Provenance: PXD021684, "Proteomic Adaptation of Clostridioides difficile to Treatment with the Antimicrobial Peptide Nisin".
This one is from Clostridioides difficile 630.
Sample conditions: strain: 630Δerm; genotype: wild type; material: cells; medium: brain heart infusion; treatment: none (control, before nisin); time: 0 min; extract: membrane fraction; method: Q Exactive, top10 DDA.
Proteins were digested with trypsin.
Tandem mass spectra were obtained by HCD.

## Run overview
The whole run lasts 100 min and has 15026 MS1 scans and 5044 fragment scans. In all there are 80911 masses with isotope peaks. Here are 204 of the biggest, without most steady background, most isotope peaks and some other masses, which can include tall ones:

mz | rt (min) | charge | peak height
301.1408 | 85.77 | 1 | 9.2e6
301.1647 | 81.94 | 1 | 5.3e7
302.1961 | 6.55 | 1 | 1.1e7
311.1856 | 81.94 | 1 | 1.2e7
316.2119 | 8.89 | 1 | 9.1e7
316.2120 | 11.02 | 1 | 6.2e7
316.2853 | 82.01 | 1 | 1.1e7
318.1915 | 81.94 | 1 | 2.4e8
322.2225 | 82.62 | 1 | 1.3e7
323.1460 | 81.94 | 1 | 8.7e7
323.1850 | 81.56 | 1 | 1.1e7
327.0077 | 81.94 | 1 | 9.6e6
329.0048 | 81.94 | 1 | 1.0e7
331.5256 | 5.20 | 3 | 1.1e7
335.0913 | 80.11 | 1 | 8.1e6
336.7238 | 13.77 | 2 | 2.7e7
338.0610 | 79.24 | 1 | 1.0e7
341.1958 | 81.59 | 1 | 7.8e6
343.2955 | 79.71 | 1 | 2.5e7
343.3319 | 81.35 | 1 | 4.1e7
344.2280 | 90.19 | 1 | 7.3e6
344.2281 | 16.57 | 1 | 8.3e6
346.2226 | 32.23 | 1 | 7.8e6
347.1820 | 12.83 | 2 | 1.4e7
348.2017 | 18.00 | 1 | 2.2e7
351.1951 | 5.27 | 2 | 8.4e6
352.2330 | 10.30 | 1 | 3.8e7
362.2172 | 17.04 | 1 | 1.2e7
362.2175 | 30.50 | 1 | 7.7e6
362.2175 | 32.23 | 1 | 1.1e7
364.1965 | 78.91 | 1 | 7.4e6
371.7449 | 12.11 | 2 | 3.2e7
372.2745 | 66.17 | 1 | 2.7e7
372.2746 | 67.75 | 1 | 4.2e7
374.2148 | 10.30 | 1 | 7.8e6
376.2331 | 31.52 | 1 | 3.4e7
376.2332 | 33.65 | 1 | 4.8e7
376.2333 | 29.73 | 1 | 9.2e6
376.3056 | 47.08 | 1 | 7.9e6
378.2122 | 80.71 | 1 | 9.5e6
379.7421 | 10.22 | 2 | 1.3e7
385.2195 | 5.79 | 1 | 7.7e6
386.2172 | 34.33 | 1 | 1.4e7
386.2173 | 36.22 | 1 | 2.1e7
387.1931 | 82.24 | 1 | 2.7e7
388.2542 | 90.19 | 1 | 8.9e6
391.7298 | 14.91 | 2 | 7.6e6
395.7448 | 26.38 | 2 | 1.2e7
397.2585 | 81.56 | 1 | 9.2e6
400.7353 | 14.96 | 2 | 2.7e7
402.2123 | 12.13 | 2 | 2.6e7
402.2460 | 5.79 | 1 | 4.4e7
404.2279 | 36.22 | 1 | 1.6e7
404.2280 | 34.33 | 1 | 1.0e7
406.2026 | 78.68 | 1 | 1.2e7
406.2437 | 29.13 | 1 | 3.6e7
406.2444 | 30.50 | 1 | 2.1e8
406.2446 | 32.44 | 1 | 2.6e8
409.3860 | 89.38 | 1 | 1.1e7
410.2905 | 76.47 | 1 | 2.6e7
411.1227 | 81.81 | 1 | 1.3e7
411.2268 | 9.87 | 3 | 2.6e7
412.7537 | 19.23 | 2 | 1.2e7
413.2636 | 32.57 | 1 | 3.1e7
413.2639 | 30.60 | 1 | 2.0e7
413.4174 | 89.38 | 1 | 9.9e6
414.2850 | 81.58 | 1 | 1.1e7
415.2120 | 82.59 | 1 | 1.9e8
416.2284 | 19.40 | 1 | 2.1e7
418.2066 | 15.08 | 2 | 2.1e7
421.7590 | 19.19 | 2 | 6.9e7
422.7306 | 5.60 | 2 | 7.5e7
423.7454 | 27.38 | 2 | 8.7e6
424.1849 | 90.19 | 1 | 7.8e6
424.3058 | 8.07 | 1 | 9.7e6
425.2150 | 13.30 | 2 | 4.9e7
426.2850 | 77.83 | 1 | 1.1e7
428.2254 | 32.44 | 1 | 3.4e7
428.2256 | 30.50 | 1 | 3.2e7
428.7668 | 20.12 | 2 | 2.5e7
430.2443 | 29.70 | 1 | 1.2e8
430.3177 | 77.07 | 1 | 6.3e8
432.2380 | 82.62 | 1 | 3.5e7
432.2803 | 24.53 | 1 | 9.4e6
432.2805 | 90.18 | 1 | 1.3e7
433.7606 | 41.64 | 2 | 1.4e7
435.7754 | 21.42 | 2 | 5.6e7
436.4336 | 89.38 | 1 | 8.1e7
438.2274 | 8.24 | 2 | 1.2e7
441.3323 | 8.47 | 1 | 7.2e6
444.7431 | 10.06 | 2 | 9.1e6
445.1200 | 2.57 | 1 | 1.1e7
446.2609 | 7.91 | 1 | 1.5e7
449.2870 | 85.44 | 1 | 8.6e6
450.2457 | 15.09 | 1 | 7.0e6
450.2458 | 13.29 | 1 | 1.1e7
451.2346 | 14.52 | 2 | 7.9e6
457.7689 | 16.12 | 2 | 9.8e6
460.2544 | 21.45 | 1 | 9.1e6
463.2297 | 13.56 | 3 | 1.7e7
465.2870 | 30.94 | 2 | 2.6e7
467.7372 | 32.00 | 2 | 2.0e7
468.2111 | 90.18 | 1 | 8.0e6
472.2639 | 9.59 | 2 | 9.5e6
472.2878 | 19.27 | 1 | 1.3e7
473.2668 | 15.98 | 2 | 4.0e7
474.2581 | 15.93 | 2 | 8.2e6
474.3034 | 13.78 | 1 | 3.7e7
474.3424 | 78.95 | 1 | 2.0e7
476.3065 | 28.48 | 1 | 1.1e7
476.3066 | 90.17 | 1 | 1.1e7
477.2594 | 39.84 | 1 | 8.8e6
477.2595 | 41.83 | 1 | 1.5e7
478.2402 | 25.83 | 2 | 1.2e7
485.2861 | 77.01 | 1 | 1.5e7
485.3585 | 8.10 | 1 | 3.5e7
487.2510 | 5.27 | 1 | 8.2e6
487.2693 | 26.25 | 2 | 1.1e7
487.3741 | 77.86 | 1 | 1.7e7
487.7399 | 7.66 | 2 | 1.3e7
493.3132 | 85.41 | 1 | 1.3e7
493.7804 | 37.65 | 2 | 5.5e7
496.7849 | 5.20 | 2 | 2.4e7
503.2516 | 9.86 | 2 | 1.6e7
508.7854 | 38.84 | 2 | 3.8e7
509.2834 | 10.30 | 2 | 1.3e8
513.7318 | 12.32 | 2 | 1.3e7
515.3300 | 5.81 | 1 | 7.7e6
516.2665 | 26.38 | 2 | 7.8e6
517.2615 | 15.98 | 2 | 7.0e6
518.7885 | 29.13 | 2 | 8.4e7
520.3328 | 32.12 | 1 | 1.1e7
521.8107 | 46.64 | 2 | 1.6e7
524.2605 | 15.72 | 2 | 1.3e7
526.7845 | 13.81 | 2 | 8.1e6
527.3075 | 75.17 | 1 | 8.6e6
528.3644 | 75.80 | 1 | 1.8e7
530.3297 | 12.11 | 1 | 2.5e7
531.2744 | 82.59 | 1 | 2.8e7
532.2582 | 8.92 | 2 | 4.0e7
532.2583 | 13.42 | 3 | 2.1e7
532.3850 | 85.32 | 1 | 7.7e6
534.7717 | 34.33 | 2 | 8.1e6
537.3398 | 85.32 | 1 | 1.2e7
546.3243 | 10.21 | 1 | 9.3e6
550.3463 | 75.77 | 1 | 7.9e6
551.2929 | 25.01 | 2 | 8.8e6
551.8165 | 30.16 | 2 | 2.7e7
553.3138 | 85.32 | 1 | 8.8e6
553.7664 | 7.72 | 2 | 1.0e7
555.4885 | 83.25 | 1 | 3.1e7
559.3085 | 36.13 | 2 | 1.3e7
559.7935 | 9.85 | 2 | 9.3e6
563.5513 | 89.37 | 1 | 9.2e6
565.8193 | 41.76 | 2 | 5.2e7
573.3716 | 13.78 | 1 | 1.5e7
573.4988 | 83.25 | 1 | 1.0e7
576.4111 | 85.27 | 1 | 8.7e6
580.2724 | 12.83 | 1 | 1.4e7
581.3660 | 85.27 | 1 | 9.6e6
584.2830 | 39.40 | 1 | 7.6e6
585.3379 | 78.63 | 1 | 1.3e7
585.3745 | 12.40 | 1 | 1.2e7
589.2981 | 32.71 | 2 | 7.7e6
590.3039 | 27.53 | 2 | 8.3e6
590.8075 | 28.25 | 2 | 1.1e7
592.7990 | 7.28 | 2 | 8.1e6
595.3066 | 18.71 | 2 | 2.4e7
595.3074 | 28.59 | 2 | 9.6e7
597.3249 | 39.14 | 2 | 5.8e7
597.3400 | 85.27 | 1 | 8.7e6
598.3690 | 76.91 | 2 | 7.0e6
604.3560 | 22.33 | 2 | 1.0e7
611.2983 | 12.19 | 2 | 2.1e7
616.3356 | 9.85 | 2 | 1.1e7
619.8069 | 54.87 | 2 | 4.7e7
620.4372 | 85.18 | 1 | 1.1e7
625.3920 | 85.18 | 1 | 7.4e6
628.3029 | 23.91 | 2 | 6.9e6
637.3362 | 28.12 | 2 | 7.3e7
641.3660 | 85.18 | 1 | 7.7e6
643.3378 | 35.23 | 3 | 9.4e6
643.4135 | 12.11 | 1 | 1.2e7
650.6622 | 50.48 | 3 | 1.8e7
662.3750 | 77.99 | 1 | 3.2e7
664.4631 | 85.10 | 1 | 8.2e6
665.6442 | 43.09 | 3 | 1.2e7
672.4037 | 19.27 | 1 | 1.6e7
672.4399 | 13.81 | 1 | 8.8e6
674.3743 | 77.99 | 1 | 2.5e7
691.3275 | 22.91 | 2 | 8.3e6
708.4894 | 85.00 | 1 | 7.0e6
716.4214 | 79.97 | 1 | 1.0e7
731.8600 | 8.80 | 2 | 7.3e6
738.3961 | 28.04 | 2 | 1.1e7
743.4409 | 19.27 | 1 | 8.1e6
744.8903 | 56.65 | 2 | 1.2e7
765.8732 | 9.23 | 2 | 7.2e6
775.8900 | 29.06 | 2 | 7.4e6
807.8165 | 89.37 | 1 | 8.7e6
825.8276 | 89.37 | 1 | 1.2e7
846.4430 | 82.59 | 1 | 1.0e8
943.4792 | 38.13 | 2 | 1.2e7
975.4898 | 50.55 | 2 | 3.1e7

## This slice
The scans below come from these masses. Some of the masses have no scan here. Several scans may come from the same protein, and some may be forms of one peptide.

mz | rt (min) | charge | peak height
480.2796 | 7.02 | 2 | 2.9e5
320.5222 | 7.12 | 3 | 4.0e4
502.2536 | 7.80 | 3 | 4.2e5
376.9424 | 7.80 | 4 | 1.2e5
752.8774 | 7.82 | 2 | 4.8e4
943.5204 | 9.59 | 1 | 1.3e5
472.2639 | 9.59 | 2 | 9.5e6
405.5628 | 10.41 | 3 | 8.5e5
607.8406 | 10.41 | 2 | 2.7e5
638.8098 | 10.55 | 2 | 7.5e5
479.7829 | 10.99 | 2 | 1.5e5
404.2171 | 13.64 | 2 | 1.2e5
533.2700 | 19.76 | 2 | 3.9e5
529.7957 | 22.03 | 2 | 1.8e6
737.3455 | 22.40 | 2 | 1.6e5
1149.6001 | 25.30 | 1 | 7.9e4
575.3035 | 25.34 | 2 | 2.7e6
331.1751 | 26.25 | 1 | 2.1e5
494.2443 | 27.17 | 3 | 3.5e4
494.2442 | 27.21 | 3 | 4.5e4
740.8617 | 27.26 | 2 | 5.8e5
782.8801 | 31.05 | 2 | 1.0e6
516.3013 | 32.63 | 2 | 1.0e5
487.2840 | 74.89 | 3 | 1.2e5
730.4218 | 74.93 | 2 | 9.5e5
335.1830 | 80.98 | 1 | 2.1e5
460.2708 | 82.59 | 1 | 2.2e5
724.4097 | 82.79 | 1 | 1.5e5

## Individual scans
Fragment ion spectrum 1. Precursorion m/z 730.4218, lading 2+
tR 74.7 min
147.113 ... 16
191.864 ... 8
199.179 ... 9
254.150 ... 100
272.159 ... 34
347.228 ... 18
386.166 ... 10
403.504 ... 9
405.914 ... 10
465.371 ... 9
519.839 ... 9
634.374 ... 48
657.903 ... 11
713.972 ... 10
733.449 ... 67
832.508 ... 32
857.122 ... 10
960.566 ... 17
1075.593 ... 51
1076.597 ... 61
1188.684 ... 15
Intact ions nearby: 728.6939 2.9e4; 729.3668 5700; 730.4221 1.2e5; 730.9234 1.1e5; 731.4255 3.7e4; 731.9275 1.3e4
Peak labels: 147.113 [y1 +K], 347.228 [y3 +TV], 634.374 [y6 +SSI], 733.449 [y7 +V], 832.508 [y8 +V], 960.566 [y9 +Q], 1075.593 [y10 +D], 1188.684 [y11 +L], 272.159 [b3 +GTL], 254.150 [b3-H2O], 1076.597 [y10+i]
Sequences that fit:
  GTLLDQVVSSITVK - secure

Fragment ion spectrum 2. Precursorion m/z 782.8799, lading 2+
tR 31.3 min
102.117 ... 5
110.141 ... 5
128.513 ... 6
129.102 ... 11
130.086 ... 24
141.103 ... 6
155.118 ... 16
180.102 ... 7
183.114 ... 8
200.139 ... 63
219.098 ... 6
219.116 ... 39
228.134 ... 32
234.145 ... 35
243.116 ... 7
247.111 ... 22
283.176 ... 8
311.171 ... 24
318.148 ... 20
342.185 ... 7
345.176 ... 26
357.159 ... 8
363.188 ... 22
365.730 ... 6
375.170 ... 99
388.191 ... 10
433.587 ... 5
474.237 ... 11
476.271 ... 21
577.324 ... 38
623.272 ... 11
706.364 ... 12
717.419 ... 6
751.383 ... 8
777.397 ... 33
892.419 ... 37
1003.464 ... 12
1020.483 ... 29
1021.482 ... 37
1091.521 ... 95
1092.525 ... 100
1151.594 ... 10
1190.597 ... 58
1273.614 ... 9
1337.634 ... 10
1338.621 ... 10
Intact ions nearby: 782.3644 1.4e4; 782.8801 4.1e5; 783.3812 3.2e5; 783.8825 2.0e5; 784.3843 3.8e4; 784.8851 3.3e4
Peak labels: 234.145 [y2 +SK], 363.188 [y3 +E], 476.271 [y4 +L], 577.324 [y5 +T], 706.364 [y6 +E], 777.397 [y7 +A], 892.419 [y8 +D], 1020.483 [y9 +Q], 1091.521 [y10 +A], 1190.597 [y11 +V], 1337.634 [y12 +M[Oxidation]], 228.134 [b2 +NL], 375.170 [b3 +M[Oxidation]], 474.237 [b4 +V], 129.102 [y1-H2O], 130.086 [y1-NH3], 345.176 [y3-H2O], 1003.464 [y9-NH3], 311.171 [b3-CH4SO], 357.159 [b3-H2O], 200.139 [a2], 219.116 [M[Oxidation]V-CO internal], 247.111 [M[Oxidation]V internal], 318.148 [M[Oxidation]VA internal], 1092.525 [y10+i]
Sequences that fit:
  NLM[Oxidation]VAQDAETLESK - secure

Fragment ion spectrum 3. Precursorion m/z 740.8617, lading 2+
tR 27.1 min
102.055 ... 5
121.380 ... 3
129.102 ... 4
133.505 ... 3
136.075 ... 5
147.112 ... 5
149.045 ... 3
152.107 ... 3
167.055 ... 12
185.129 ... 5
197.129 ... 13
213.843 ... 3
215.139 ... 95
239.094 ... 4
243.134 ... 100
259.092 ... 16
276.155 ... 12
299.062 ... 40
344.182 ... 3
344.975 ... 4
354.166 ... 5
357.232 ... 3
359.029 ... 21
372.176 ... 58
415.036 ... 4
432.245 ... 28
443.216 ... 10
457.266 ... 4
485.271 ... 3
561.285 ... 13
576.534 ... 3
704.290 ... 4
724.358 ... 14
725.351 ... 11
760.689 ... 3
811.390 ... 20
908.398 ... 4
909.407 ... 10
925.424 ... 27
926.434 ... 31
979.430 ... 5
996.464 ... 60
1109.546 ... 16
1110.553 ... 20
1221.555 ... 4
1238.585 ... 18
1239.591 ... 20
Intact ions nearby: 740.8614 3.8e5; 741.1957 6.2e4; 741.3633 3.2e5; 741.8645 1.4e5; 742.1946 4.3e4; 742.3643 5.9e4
Peak labels: 147.112 [y1 +K], 276.155 [y2 +E], 432.245 [y4 +GV], 561.285 [y5 +E], 811.390 [y7 +SY], 925.424 [y8 +N], 996.464 [y9 +A], 1109.546 [y10 +I], 1238.585 [y11 +E], 243.134 [b2 +LE], 372.176 [b3 +E], 129.102 [y1-H2O], 908.398 [y8-NH3], 979.430 [y9-NH3], 1221.555 [y11-NH3], 354.166 [b3-H2O], 215.139 [a2], 344.182 [a3], 185.129 [IA internal], 259.092 [EE internal], 443.216 [EEIA internal], 102.055 [immonium E], 136.075 [immonium Y], 926.434 [y8+i], 1110.553 [y10+i], 1239.591 [y11+i]
Sequences that fit:
  LEEIANSYEGVEK - secure

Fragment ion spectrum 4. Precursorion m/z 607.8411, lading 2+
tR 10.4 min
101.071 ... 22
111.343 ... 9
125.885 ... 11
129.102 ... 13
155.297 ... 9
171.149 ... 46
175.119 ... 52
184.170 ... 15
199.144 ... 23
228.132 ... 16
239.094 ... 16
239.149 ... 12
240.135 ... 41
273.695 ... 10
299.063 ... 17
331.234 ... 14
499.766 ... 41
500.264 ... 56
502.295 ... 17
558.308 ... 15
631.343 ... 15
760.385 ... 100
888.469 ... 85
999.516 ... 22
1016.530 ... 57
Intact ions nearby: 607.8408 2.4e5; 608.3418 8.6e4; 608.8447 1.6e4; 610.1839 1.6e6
Peak labels: 175.119 [y1 +R], 502.295 [y4 +VLD], 631.343 [y5 +E], 760.385 [y6 +E], 888.469 [y7 +K], 1016.530 [y8 +Q], 558.308 [y9²⁺ +V], 199.144 [b2 +VV], 999.516 [y8-NH3], 499.766 [y8-H2O²⁺], 500.264 [y8-NH3²⁺], 171.149 [a2], 101.071 [immonium Q]
Sequences that fit:
  VVQKEEVLDR - secure

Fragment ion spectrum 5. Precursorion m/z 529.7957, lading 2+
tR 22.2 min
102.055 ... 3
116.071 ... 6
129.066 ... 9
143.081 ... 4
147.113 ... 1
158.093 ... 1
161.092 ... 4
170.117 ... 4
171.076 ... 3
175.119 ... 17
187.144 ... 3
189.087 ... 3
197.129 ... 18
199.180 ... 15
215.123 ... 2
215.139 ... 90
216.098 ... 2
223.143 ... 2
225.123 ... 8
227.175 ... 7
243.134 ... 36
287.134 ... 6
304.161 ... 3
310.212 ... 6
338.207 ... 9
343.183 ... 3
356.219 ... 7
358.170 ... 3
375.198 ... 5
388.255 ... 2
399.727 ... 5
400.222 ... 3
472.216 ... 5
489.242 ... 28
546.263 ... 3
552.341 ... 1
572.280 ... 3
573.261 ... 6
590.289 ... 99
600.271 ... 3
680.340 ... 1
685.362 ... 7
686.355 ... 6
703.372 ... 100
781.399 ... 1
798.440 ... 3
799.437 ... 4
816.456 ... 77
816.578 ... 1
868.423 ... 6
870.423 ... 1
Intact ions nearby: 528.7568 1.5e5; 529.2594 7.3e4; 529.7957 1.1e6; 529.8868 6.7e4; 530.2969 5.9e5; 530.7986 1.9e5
Peak labels: 175.119 [y1 +R], 304.161 [y2 +E], 375.198 [y3 +A], 489.242 [y4 +N], 590.289 [y5 +T], 703.372 [y6 +L], 816.456 [y7 +I], 243.134 [b2 +EI], 356.219 [b3 +I], 158.093 [y1-NH3], 287.134 [y2-NH3], 358.170 [y3-NH3], 472.216 [y4-NH3], 572.280 [y5-H2O], 573.261 [y5-NH3], 685.362 [y6-H2O], 343.183 [y6-H2O²⁺], 798.440 [y7-H2O], 799.437 [y7-NH3], 399.727 [y7-H2O²⁺], 400.222 [y7-NH3²⁺], 225.123 [b2-H2O], 338.207 [b3-H2O], 552.341 [b5-H2O], 102.055 [a1], 215.139 [a2], 199.180 [II-CO internal], 216.098 [TN internal], 227.175 [II internal]
Sequences that fit:
  EIILTNAER - secure

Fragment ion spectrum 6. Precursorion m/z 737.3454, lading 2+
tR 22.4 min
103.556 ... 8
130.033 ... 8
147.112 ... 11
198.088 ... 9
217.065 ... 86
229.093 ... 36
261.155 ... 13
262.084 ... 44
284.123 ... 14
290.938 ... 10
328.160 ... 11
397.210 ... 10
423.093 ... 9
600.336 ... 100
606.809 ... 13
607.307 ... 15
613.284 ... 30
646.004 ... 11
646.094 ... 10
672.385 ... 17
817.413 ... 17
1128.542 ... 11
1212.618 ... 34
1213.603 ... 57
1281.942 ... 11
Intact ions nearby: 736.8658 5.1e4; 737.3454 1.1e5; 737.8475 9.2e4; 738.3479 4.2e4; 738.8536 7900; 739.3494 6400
Peak labels: 147.112 [y1 +K], 261.155 [y2 +N], 600.336 [y5 +PEI], 1212.618 [y11], 606.809 [y11²⁺], 262.084 [b2 +M[Oxidation]N], 198.088 [b2-CH4SO], 284.123 [PGE internal], 397.210 [PGEL internal], 613.284 [PGELTD internal], 607.307 [y11²⁺+i]
Sequences that fit:
  M[Oxidation]NPGELTDPEINK - uncertain

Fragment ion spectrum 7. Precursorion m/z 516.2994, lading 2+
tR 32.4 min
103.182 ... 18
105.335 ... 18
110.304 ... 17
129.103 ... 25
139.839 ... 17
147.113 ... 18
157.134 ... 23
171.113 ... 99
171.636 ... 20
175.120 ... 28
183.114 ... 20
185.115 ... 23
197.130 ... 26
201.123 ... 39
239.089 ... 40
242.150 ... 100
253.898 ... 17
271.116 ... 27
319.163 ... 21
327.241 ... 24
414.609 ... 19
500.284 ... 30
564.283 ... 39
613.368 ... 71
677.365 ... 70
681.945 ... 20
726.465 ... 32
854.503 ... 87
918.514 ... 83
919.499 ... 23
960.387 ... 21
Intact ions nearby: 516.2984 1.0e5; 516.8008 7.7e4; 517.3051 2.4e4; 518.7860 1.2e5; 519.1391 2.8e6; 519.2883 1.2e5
Peak labels: 175.120 [y1 +R], 564.283 [y4 +IM[Oxidation]E], 677.365 [y5 +I], 918.514 [y8 +GAL], 171.113 [b2 +IG], 242.150 [b3 +A], 500.284 [y4-CH4SO], 613.368 [y5-CH4SO]
Sequences that fit:
  IGALIIM[Oxidation]ER - secure

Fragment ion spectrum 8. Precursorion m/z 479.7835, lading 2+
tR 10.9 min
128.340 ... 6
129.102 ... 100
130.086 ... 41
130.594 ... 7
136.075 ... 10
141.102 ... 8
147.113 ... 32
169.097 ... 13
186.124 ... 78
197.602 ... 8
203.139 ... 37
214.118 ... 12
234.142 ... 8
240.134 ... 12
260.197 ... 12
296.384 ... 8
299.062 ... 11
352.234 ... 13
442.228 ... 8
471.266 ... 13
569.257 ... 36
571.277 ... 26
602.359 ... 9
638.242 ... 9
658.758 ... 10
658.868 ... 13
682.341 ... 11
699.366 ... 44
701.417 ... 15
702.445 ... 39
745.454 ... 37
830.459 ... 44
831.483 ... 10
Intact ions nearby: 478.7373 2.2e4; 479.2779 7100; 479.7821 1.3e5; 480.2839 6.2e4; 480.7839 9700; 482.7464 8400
Peak labels: 147.113 [y1 +K], 260.197 [y2 +I], 602.359 [y5 +DNI], 701.417 [y6 +V], 830.459 [y7 +E], 699.366 [b6], 129.102 [y1-H2O], 130.086 [y1-NH3], 240.134 [b2-H2O], 569.257 [b5-NH3], 682.341 [b6-NH3], 471.266 [precursor-NH3²⁺], 442.228 [VDNI internal]
Sequences that fit:
  KEVDNIIK - secure

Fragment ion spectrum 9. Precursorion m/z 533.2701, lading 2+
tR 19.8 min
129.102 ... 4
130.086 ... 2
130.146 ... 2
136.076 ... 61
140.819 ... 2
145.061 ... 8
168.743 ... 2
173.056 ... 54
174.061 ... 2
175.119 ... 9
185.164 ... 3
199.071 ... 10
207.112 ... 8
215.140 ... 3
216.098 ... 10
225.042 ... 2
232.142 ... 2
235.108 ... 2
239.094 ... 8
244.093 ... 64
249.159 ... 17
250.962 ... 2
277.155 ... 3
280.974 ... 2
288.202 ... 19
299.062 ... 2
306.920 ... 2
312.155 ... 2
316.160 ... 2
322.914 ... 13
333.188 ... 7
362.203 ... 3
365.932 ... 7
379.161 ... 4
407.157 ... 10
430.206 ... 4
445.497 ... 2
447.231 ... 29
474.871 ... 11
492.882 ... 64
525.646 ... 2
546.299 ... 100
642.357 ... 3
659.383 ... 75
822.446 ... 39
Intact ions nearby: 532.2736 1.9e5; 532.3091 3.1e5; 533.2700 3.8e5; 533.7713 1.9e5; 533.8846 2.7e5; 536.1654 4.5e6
Peak labels: 175.119 [y1 +R], 232.142 [y2 +G], 333.188 [y3 +T], 447.231 [y4 +N], 546.299 [y5 +V], 659.383 [y6 +I], 822.446 [y7 +Y], 173.056 [b2 +DG], 244.093 [b3 +A], 407.157 [b4 +Y], 316.160 [y3-NH3], 430.206 [y4-NH3], 642.357 [y6-NH3], 145.061 [a2], 216.098 [a3], 379.161 [a4], 207.112 [AY-CO internal], 235.108 [AY internal], 249.159 [YI-CO internal], 277.155 [YI internal], 136.076 [immonium Y], 174.061 [b2+i]
Sequences that fit:
  DGAYIVNTGR - secure

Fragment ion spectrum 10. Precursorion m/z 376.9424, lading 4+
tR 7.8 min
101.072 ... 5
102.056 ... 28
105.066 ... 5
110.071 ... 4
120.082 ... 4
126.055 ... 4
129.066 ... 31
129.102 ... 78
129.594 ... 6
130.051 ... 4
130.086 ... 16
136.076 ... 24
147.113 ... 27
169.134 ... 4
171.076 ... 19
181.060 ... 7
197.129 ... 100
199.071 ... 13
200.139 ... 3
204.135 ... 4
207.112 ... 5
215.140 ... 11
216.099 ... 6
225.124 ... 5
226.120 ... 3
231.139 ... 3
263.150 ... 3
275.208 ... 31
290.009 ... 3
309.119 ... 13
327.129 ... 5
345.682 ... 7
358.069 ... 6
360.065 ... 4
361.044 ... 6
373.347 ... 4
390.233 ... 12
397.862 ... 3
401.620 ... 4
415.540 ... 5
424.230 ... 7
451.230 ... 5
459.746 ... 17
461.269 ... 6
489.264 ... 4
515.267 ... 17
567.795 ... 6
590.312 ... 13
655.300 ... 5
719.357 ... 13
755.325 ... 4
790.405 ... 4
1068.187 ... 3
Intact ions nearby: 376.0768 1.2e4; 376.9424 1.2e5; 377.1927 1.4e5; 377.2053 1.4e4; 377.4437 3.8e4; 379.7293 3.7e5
Peak labels: 147.113 [y1 +K], 275.208 [y2 +K], 390.233 [y3 +D], 461.269 [y4 +A], 231.139 [y4²⁺], 590.312 [y5 +E], 719.357 [y6 +E], 424.230 [y7²⁺ +K], 459.746 [y8²⁺ +A], 129.102 [y1-H2O], 130.086 [y1-NH3], 129.594 [y2-NH3²⁺], 451.230 [y8-NH3²⁺], 515.267 [y9-NH3²⁺], 225.124 [b2-H2O], 102.056 [a1], 215.140 [a2], 101.072 [immonium Q]
Sequences that fit:
  EIESQAKEEADKK - secure

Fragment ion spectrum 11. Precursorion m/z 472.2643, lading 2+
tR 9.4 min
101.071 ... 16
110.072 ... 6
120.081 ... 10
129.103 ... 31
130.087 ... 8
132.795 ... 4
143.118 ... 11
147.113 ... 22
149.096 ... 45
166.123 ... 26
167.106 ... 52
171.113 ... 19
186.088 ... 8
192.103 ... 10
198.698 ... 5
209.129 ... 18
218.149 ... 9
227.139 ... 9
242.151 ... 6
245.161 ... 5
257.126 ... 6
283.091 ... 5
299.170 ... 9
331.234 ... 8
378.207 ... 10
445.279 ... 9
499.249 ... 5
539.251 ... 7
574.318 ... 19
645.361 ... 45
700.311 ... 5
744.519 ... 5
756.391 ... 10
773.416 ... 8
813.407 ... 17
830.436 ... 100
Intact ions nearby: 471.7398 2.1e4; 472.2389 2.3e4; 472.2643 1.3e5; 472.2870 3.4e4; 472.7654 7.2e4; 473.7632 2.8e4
Peak labels: 147.113 [y1 +K], 218.149 [y2 +A], 331.234 [y3 +L], 445.279 [y4 +N], 574.318 [y5 +E], 645.361 [y6 +A], 773.416 [y7 +Q], 830.436 [y8 +G], 171.113 [b2 +IG], 299.170 [b3 +Q], 499.249 [b5 +AE], 129.103 [y1-H2O], 130.087 [y1-NH3], 756.391 [y7-NH3], 378.207 [y7-H2O²⁺], 813.407 [y8-NH3], 143.118 [a2], 186.088 [GQ internal], 257.126 [GQA internal], 101.071 [immonium Q]
Sequences that fit:
  IGQAENLAK - secure

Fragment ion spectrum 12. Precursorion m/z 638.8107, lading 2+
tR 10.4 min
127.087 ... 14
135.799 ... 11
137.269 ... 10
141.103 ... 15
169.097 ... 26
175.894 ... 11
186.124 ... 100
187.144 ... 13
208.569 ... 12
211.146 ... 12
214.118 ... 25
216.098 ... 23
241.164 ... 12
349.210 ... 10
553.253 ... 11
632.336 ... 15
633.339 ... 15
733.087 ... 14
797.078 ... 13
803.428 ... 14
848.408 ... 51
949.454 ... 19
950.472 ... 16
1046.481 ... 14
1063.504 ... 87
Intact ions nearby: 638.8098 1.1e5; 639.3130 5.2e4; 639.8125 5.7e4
Peak labels: 632.336 [y5], 848.408 [y7 +SE], 949.454 [y8 +T], 1063.504 [y9 +N], 214.118 [b2 +NV], 1046.481 [y9-NH3], 186.124 [a2], 216.098 [NT internal]
Sequences that fit:
  NVNTSEETLNR - probable

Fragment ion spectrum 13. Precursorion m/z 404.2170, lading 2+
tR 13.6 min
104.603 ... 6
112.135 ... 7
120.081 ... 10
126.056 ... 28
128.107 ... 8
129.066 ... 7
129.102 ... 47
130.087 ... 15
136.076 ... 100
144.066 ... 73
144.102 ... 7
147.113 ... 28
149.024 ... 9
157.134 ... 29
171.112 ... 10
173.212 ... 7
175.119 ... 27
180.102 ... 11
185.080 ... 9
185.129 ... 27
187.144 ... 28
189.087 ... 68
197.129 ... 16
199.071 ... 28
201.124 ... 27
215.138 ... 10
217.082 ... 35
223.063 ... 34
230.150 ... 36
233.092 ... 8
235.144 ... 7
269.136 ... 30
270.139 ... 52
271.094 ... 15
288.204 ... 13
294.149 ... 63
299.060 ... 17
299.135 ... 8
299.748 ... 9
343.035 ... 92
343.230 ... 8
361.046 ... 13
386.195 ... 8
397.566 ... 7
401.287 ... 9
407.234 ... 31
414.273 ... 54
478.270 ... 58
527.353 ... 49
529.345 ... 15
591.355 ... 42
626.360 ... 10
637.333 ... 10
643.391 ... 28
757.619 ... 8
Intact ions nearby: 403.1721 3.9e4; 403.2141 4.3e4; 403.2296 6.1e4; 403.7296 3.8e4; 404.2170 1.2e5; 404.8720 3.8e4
Peak labels: 147.113 [y1 +K], 294.149 [y2 +M[Oxidation]], 407.234 [y3 +I], 478.270 [y4 +A], 591.355 [y5 +L], 217.082 [b2 +DT], 129.102 [y1-H2O], 130.087 [y1-NH3], 230.150 [y2-CH4SO], 414.273 [y4-CH4SO], 527.353 [y5-CH4SO], 199.071 [b2-H2O], 189.087 [a2]
Sequences that fit:
  DTLAIM[Oxidation]K - probable

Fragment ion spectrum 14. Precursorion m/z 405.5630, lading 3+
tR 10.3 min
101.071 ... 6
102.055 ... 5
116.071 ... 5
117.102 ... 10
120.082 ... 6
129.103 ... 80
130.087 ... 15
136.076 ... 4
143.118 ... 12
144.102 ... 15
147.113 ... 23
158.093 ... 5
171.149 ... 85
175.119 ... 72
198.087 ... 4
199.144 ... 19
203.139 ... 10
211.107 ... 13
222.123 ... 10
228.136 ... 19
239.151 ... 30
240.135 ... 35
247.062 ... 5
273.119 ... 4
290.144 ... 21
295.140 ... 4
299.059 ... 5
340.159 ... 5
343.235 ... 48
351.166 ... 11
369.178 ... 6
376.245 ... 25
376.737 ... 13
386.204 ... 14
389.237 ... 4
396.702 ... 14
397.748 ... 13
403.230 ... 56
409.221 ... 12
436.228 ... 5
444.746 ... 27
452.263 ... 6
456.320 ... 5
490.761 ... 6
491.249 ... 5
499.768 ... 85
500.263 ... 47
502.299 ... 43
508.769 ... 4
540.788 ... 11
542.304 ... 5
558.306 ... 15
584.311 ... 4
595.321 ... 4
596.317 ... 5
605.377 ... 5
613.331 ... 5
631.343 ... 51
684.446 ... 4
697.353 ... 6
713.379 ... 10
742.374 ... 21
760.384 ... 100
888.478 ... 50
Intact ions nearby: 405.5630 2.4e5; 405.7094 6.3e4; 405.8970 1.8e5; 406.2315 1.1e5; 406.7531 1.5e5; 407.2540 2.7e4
The same neutral mass as scan 4, in a different charge state and at about the same time. The peaks in common include scan 4's b2, y1, y4, y5, y6, y7 and y9²⁺.
Peak labels: 175.119 [y1 +R], 290.144 [y2 +D], 403.230 [y3 +L], 502.299 [y4 +V], 631.343 [y5 +E], 760.384 [y6 +E], 888.478 [y7 +K], 444.746 [y7²⁺], 508.769 [y8²⁺ +Q], 558.306 [y9²⁺ +V], 199.144 [b2 +VV], 713.379 [b6], 158.093 [y1-NH3], 273.119 [y2-NH3], 386.204 [y3-NH3], 613.331 [y5-H2O], 742.374 [y6-H2O], 436.228 [y7-NH3²⁺], 499.768 [y8-H2O²⁺], 500.263 [y8-NH3²⁺], 171.149 [a2], 228.136 [VQ internal], 101.071 [immonium Q], 102.055 [immonium E]
Sequences that fit:
  VVQKEEVLDR - secure

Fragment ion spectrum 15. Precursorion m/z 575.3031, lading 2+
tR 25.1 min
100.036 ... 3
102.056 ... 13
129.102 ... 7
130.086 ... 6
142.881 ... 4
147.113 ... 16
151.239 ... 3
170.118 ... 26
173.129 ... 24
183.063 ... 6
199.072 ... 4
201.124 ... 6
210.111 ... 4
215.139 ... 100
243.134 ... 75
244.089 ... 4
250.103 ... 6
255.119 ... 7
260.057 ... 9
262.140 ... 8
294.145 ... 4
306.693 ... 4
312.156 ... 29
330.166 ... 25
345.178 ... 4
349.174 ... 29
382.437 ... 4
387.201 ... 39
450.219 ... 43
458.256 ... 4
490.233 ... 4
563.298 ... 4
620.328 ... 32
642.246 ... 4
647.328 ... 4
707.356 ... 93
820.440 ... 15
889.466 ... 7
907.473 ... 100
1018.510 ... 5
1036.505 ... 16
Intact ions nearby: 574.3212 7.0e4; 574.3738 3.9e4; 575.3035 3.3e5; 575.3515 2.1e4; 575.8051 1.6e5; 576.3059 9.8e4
Peak labels: 147.113 [y1 +K], 262.140 [y2 +D], 349.174 [y3 +S], 450.219 [y4 +T], 563.298 [y5 +I], 620.328 [y6 +G], 707.356 [y7 +S], 820.440 [y8 +I], 907.473 [y9 +S], 243.134 [b2 +LE], 330.166 [b3 +S], 129.102 [y1-H2O], 130.086 [y1-NH3], 345.178 [y7-H2O²⁺], 889.466 [y9-H2O], 1018.510 [y10-H2O], 312.156 [b3-H2O], 215.139 [a2], 173.129 [SI-CO internal], 201.124 [SI internal], 102.056 [immonium E]
Sequences that fit:
  LESISGITSDK - secure

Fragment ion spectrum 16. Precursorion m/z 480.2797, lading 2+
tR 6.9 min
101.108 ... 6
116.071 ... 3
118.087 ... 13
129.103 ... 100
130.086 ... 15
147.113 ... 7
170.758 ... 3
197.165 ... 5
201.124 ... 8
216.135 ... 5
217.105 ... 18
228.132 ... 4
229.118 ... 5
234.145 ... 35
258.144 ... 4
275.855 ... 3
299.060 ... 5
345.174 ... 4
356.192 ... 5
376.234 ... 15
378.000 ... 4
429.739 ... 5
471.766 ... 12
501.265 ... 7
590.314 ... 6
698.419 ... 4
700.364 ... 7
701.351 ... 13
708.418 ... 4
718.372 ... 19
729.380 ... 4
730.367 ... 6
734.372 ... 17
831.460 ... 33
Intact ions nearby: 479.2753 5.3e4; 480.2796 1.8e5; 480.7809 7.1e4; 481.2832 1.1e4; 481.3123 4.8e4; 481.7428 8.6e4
Peak labels: 147.113 [y1 +K], 234.145 [y2 +S], 590.314 [y5 +NLE], 718.372 [y6 +Q], 831.460 [y7 +L], 129.103 [y1-H2O], 130.086 [y1-NH3], 216.135 [y2-H2O], 345.174 [y3-H2O], 700.364 [y6-H2O], 701.351 [y6-NH3], 101.108 [a1], 471.766 [precursor-NH3²⁺], 356.192 [LQN internal]
Sequences that fit:
  KLQNLESK - secure

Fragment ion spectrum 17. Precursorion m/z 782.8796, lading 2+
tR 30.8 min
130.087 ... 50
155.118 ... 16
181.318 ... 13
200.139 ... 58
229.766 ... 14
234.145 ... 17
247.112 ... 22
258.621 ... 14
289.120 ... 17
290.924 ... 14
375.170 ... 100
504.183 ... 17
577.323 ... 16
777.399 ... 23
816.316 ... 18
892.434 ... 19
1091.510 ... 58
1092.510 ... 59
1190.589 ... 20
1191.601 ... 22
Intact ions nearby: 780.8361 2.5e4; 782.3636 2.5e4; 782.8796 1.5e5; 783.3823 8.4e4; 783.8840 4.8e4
The same precursor as scan 2. Shared peaks include that scan's b3, y2, y5, y7, y8 and y11.
Peak labels: 234.145 [y2 +SK], 577.323 [y5 +TLE], 777.399 [y7 +AE], 892.434 [y8 +D], 1190.589 [y11 +VAQ], 375.170 [b3 +NLM[Oxidation]], 130.087 [y1-NH3], 200.139 [a2], 247.112 [M[Oxidation]V internal], 1191.601 [y11+i]
Sequences that fit:
  NLM[Oxidation]VAQDAETLESK - probable

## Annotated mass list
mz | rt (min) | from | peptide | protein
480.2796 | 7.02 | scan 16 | KLQNLESK | rny
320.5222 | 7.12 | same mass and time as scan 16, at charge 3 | KLQNLESK | rny
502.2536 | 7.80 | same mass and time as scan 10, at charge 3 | EIESQAKEEADKK | rny
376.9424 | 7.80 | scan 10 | EIESQAKEEADKK | rny
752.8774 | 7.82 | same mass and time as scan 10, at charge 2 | EIESQAKEEADKK | rny
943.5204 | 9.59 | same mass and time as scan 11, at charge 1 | IGQAENLAK | rny
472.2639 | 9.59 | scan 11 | IGQAENLAK | rny
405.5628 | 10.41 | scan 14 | VVQKEEVLDR | rny
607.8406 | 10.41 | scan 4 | VVQKEEVLDR | rny
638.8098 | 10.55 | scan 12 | NVNTSEETLNR | dacA
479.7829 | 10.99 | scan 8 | KEVDNIIK | rny
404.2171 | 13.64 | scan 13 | DTLAIM[Oxidation]K | ldhA
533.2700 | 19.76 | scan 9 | DGAYIVNTGR | ldhA
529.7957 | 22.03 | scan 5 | EIILTNAER | rny
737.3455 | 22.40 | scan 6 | M[Oxidation]NPGELTDPEINK (uncertain) | ldhA, if the peptide is right
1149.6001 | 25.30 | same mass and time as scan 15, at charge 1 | LESISGITSDK | rny
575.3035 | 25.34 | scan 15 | LESISGITSDK | rny
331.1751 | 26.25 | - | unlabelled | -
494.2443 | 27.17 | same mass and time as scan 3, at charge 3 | LEEIANSYEGVEK | rny
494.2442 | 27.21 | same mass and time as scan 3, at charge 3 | LEEIANSYEGVEK | rny
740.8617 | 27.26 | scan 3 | LEEIANSYEGVEK | rny
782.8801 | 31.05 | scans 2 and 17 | NLM[Oxidation]VAQDAETLESK | dctA
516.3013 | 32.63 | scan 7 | IGALIIM[Oxidation]ER | dacA
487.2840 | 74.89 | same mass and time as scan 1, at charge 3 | GTLLDQVVSSITVK | dctA
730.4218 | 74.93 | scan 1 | GTLLDQVVSSITVK | dctA
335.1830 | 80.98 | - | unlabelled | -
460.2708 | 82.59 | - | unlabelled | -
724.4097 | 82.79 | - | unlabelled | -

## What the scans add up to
- Scans 1, 2 and 17: 2 peptides of C4-dicarboxylate transport protein (dctA, A0A6N4MSA4). These scans cover residues 113-140 of its 353 residues.
- Scans 3, 4, 5, 8, 10, 11, 14, 15 and 16: 8 peptides of Ribonuclease Y (rny, Q18BJ3). These scans cover residues 33-41, 91-108, 137-147, 150-158, 170-182, 286-293 and 441-453 of its 513 residues.
- Scans 7 and 12: 2 peptides of Diadenylate cyclase (dacA, Q18CK0). These scans cover residues 111-121 and 138-146 of its 279 residues.
- Scans 9 and 13: 2 peptides of D-2-hydroxyacid dehydrogenase (NAD(+)) (ldhA, Q5U922). These scans cover residues 221-237 of its 332 residues. Scan 6 may belong here too.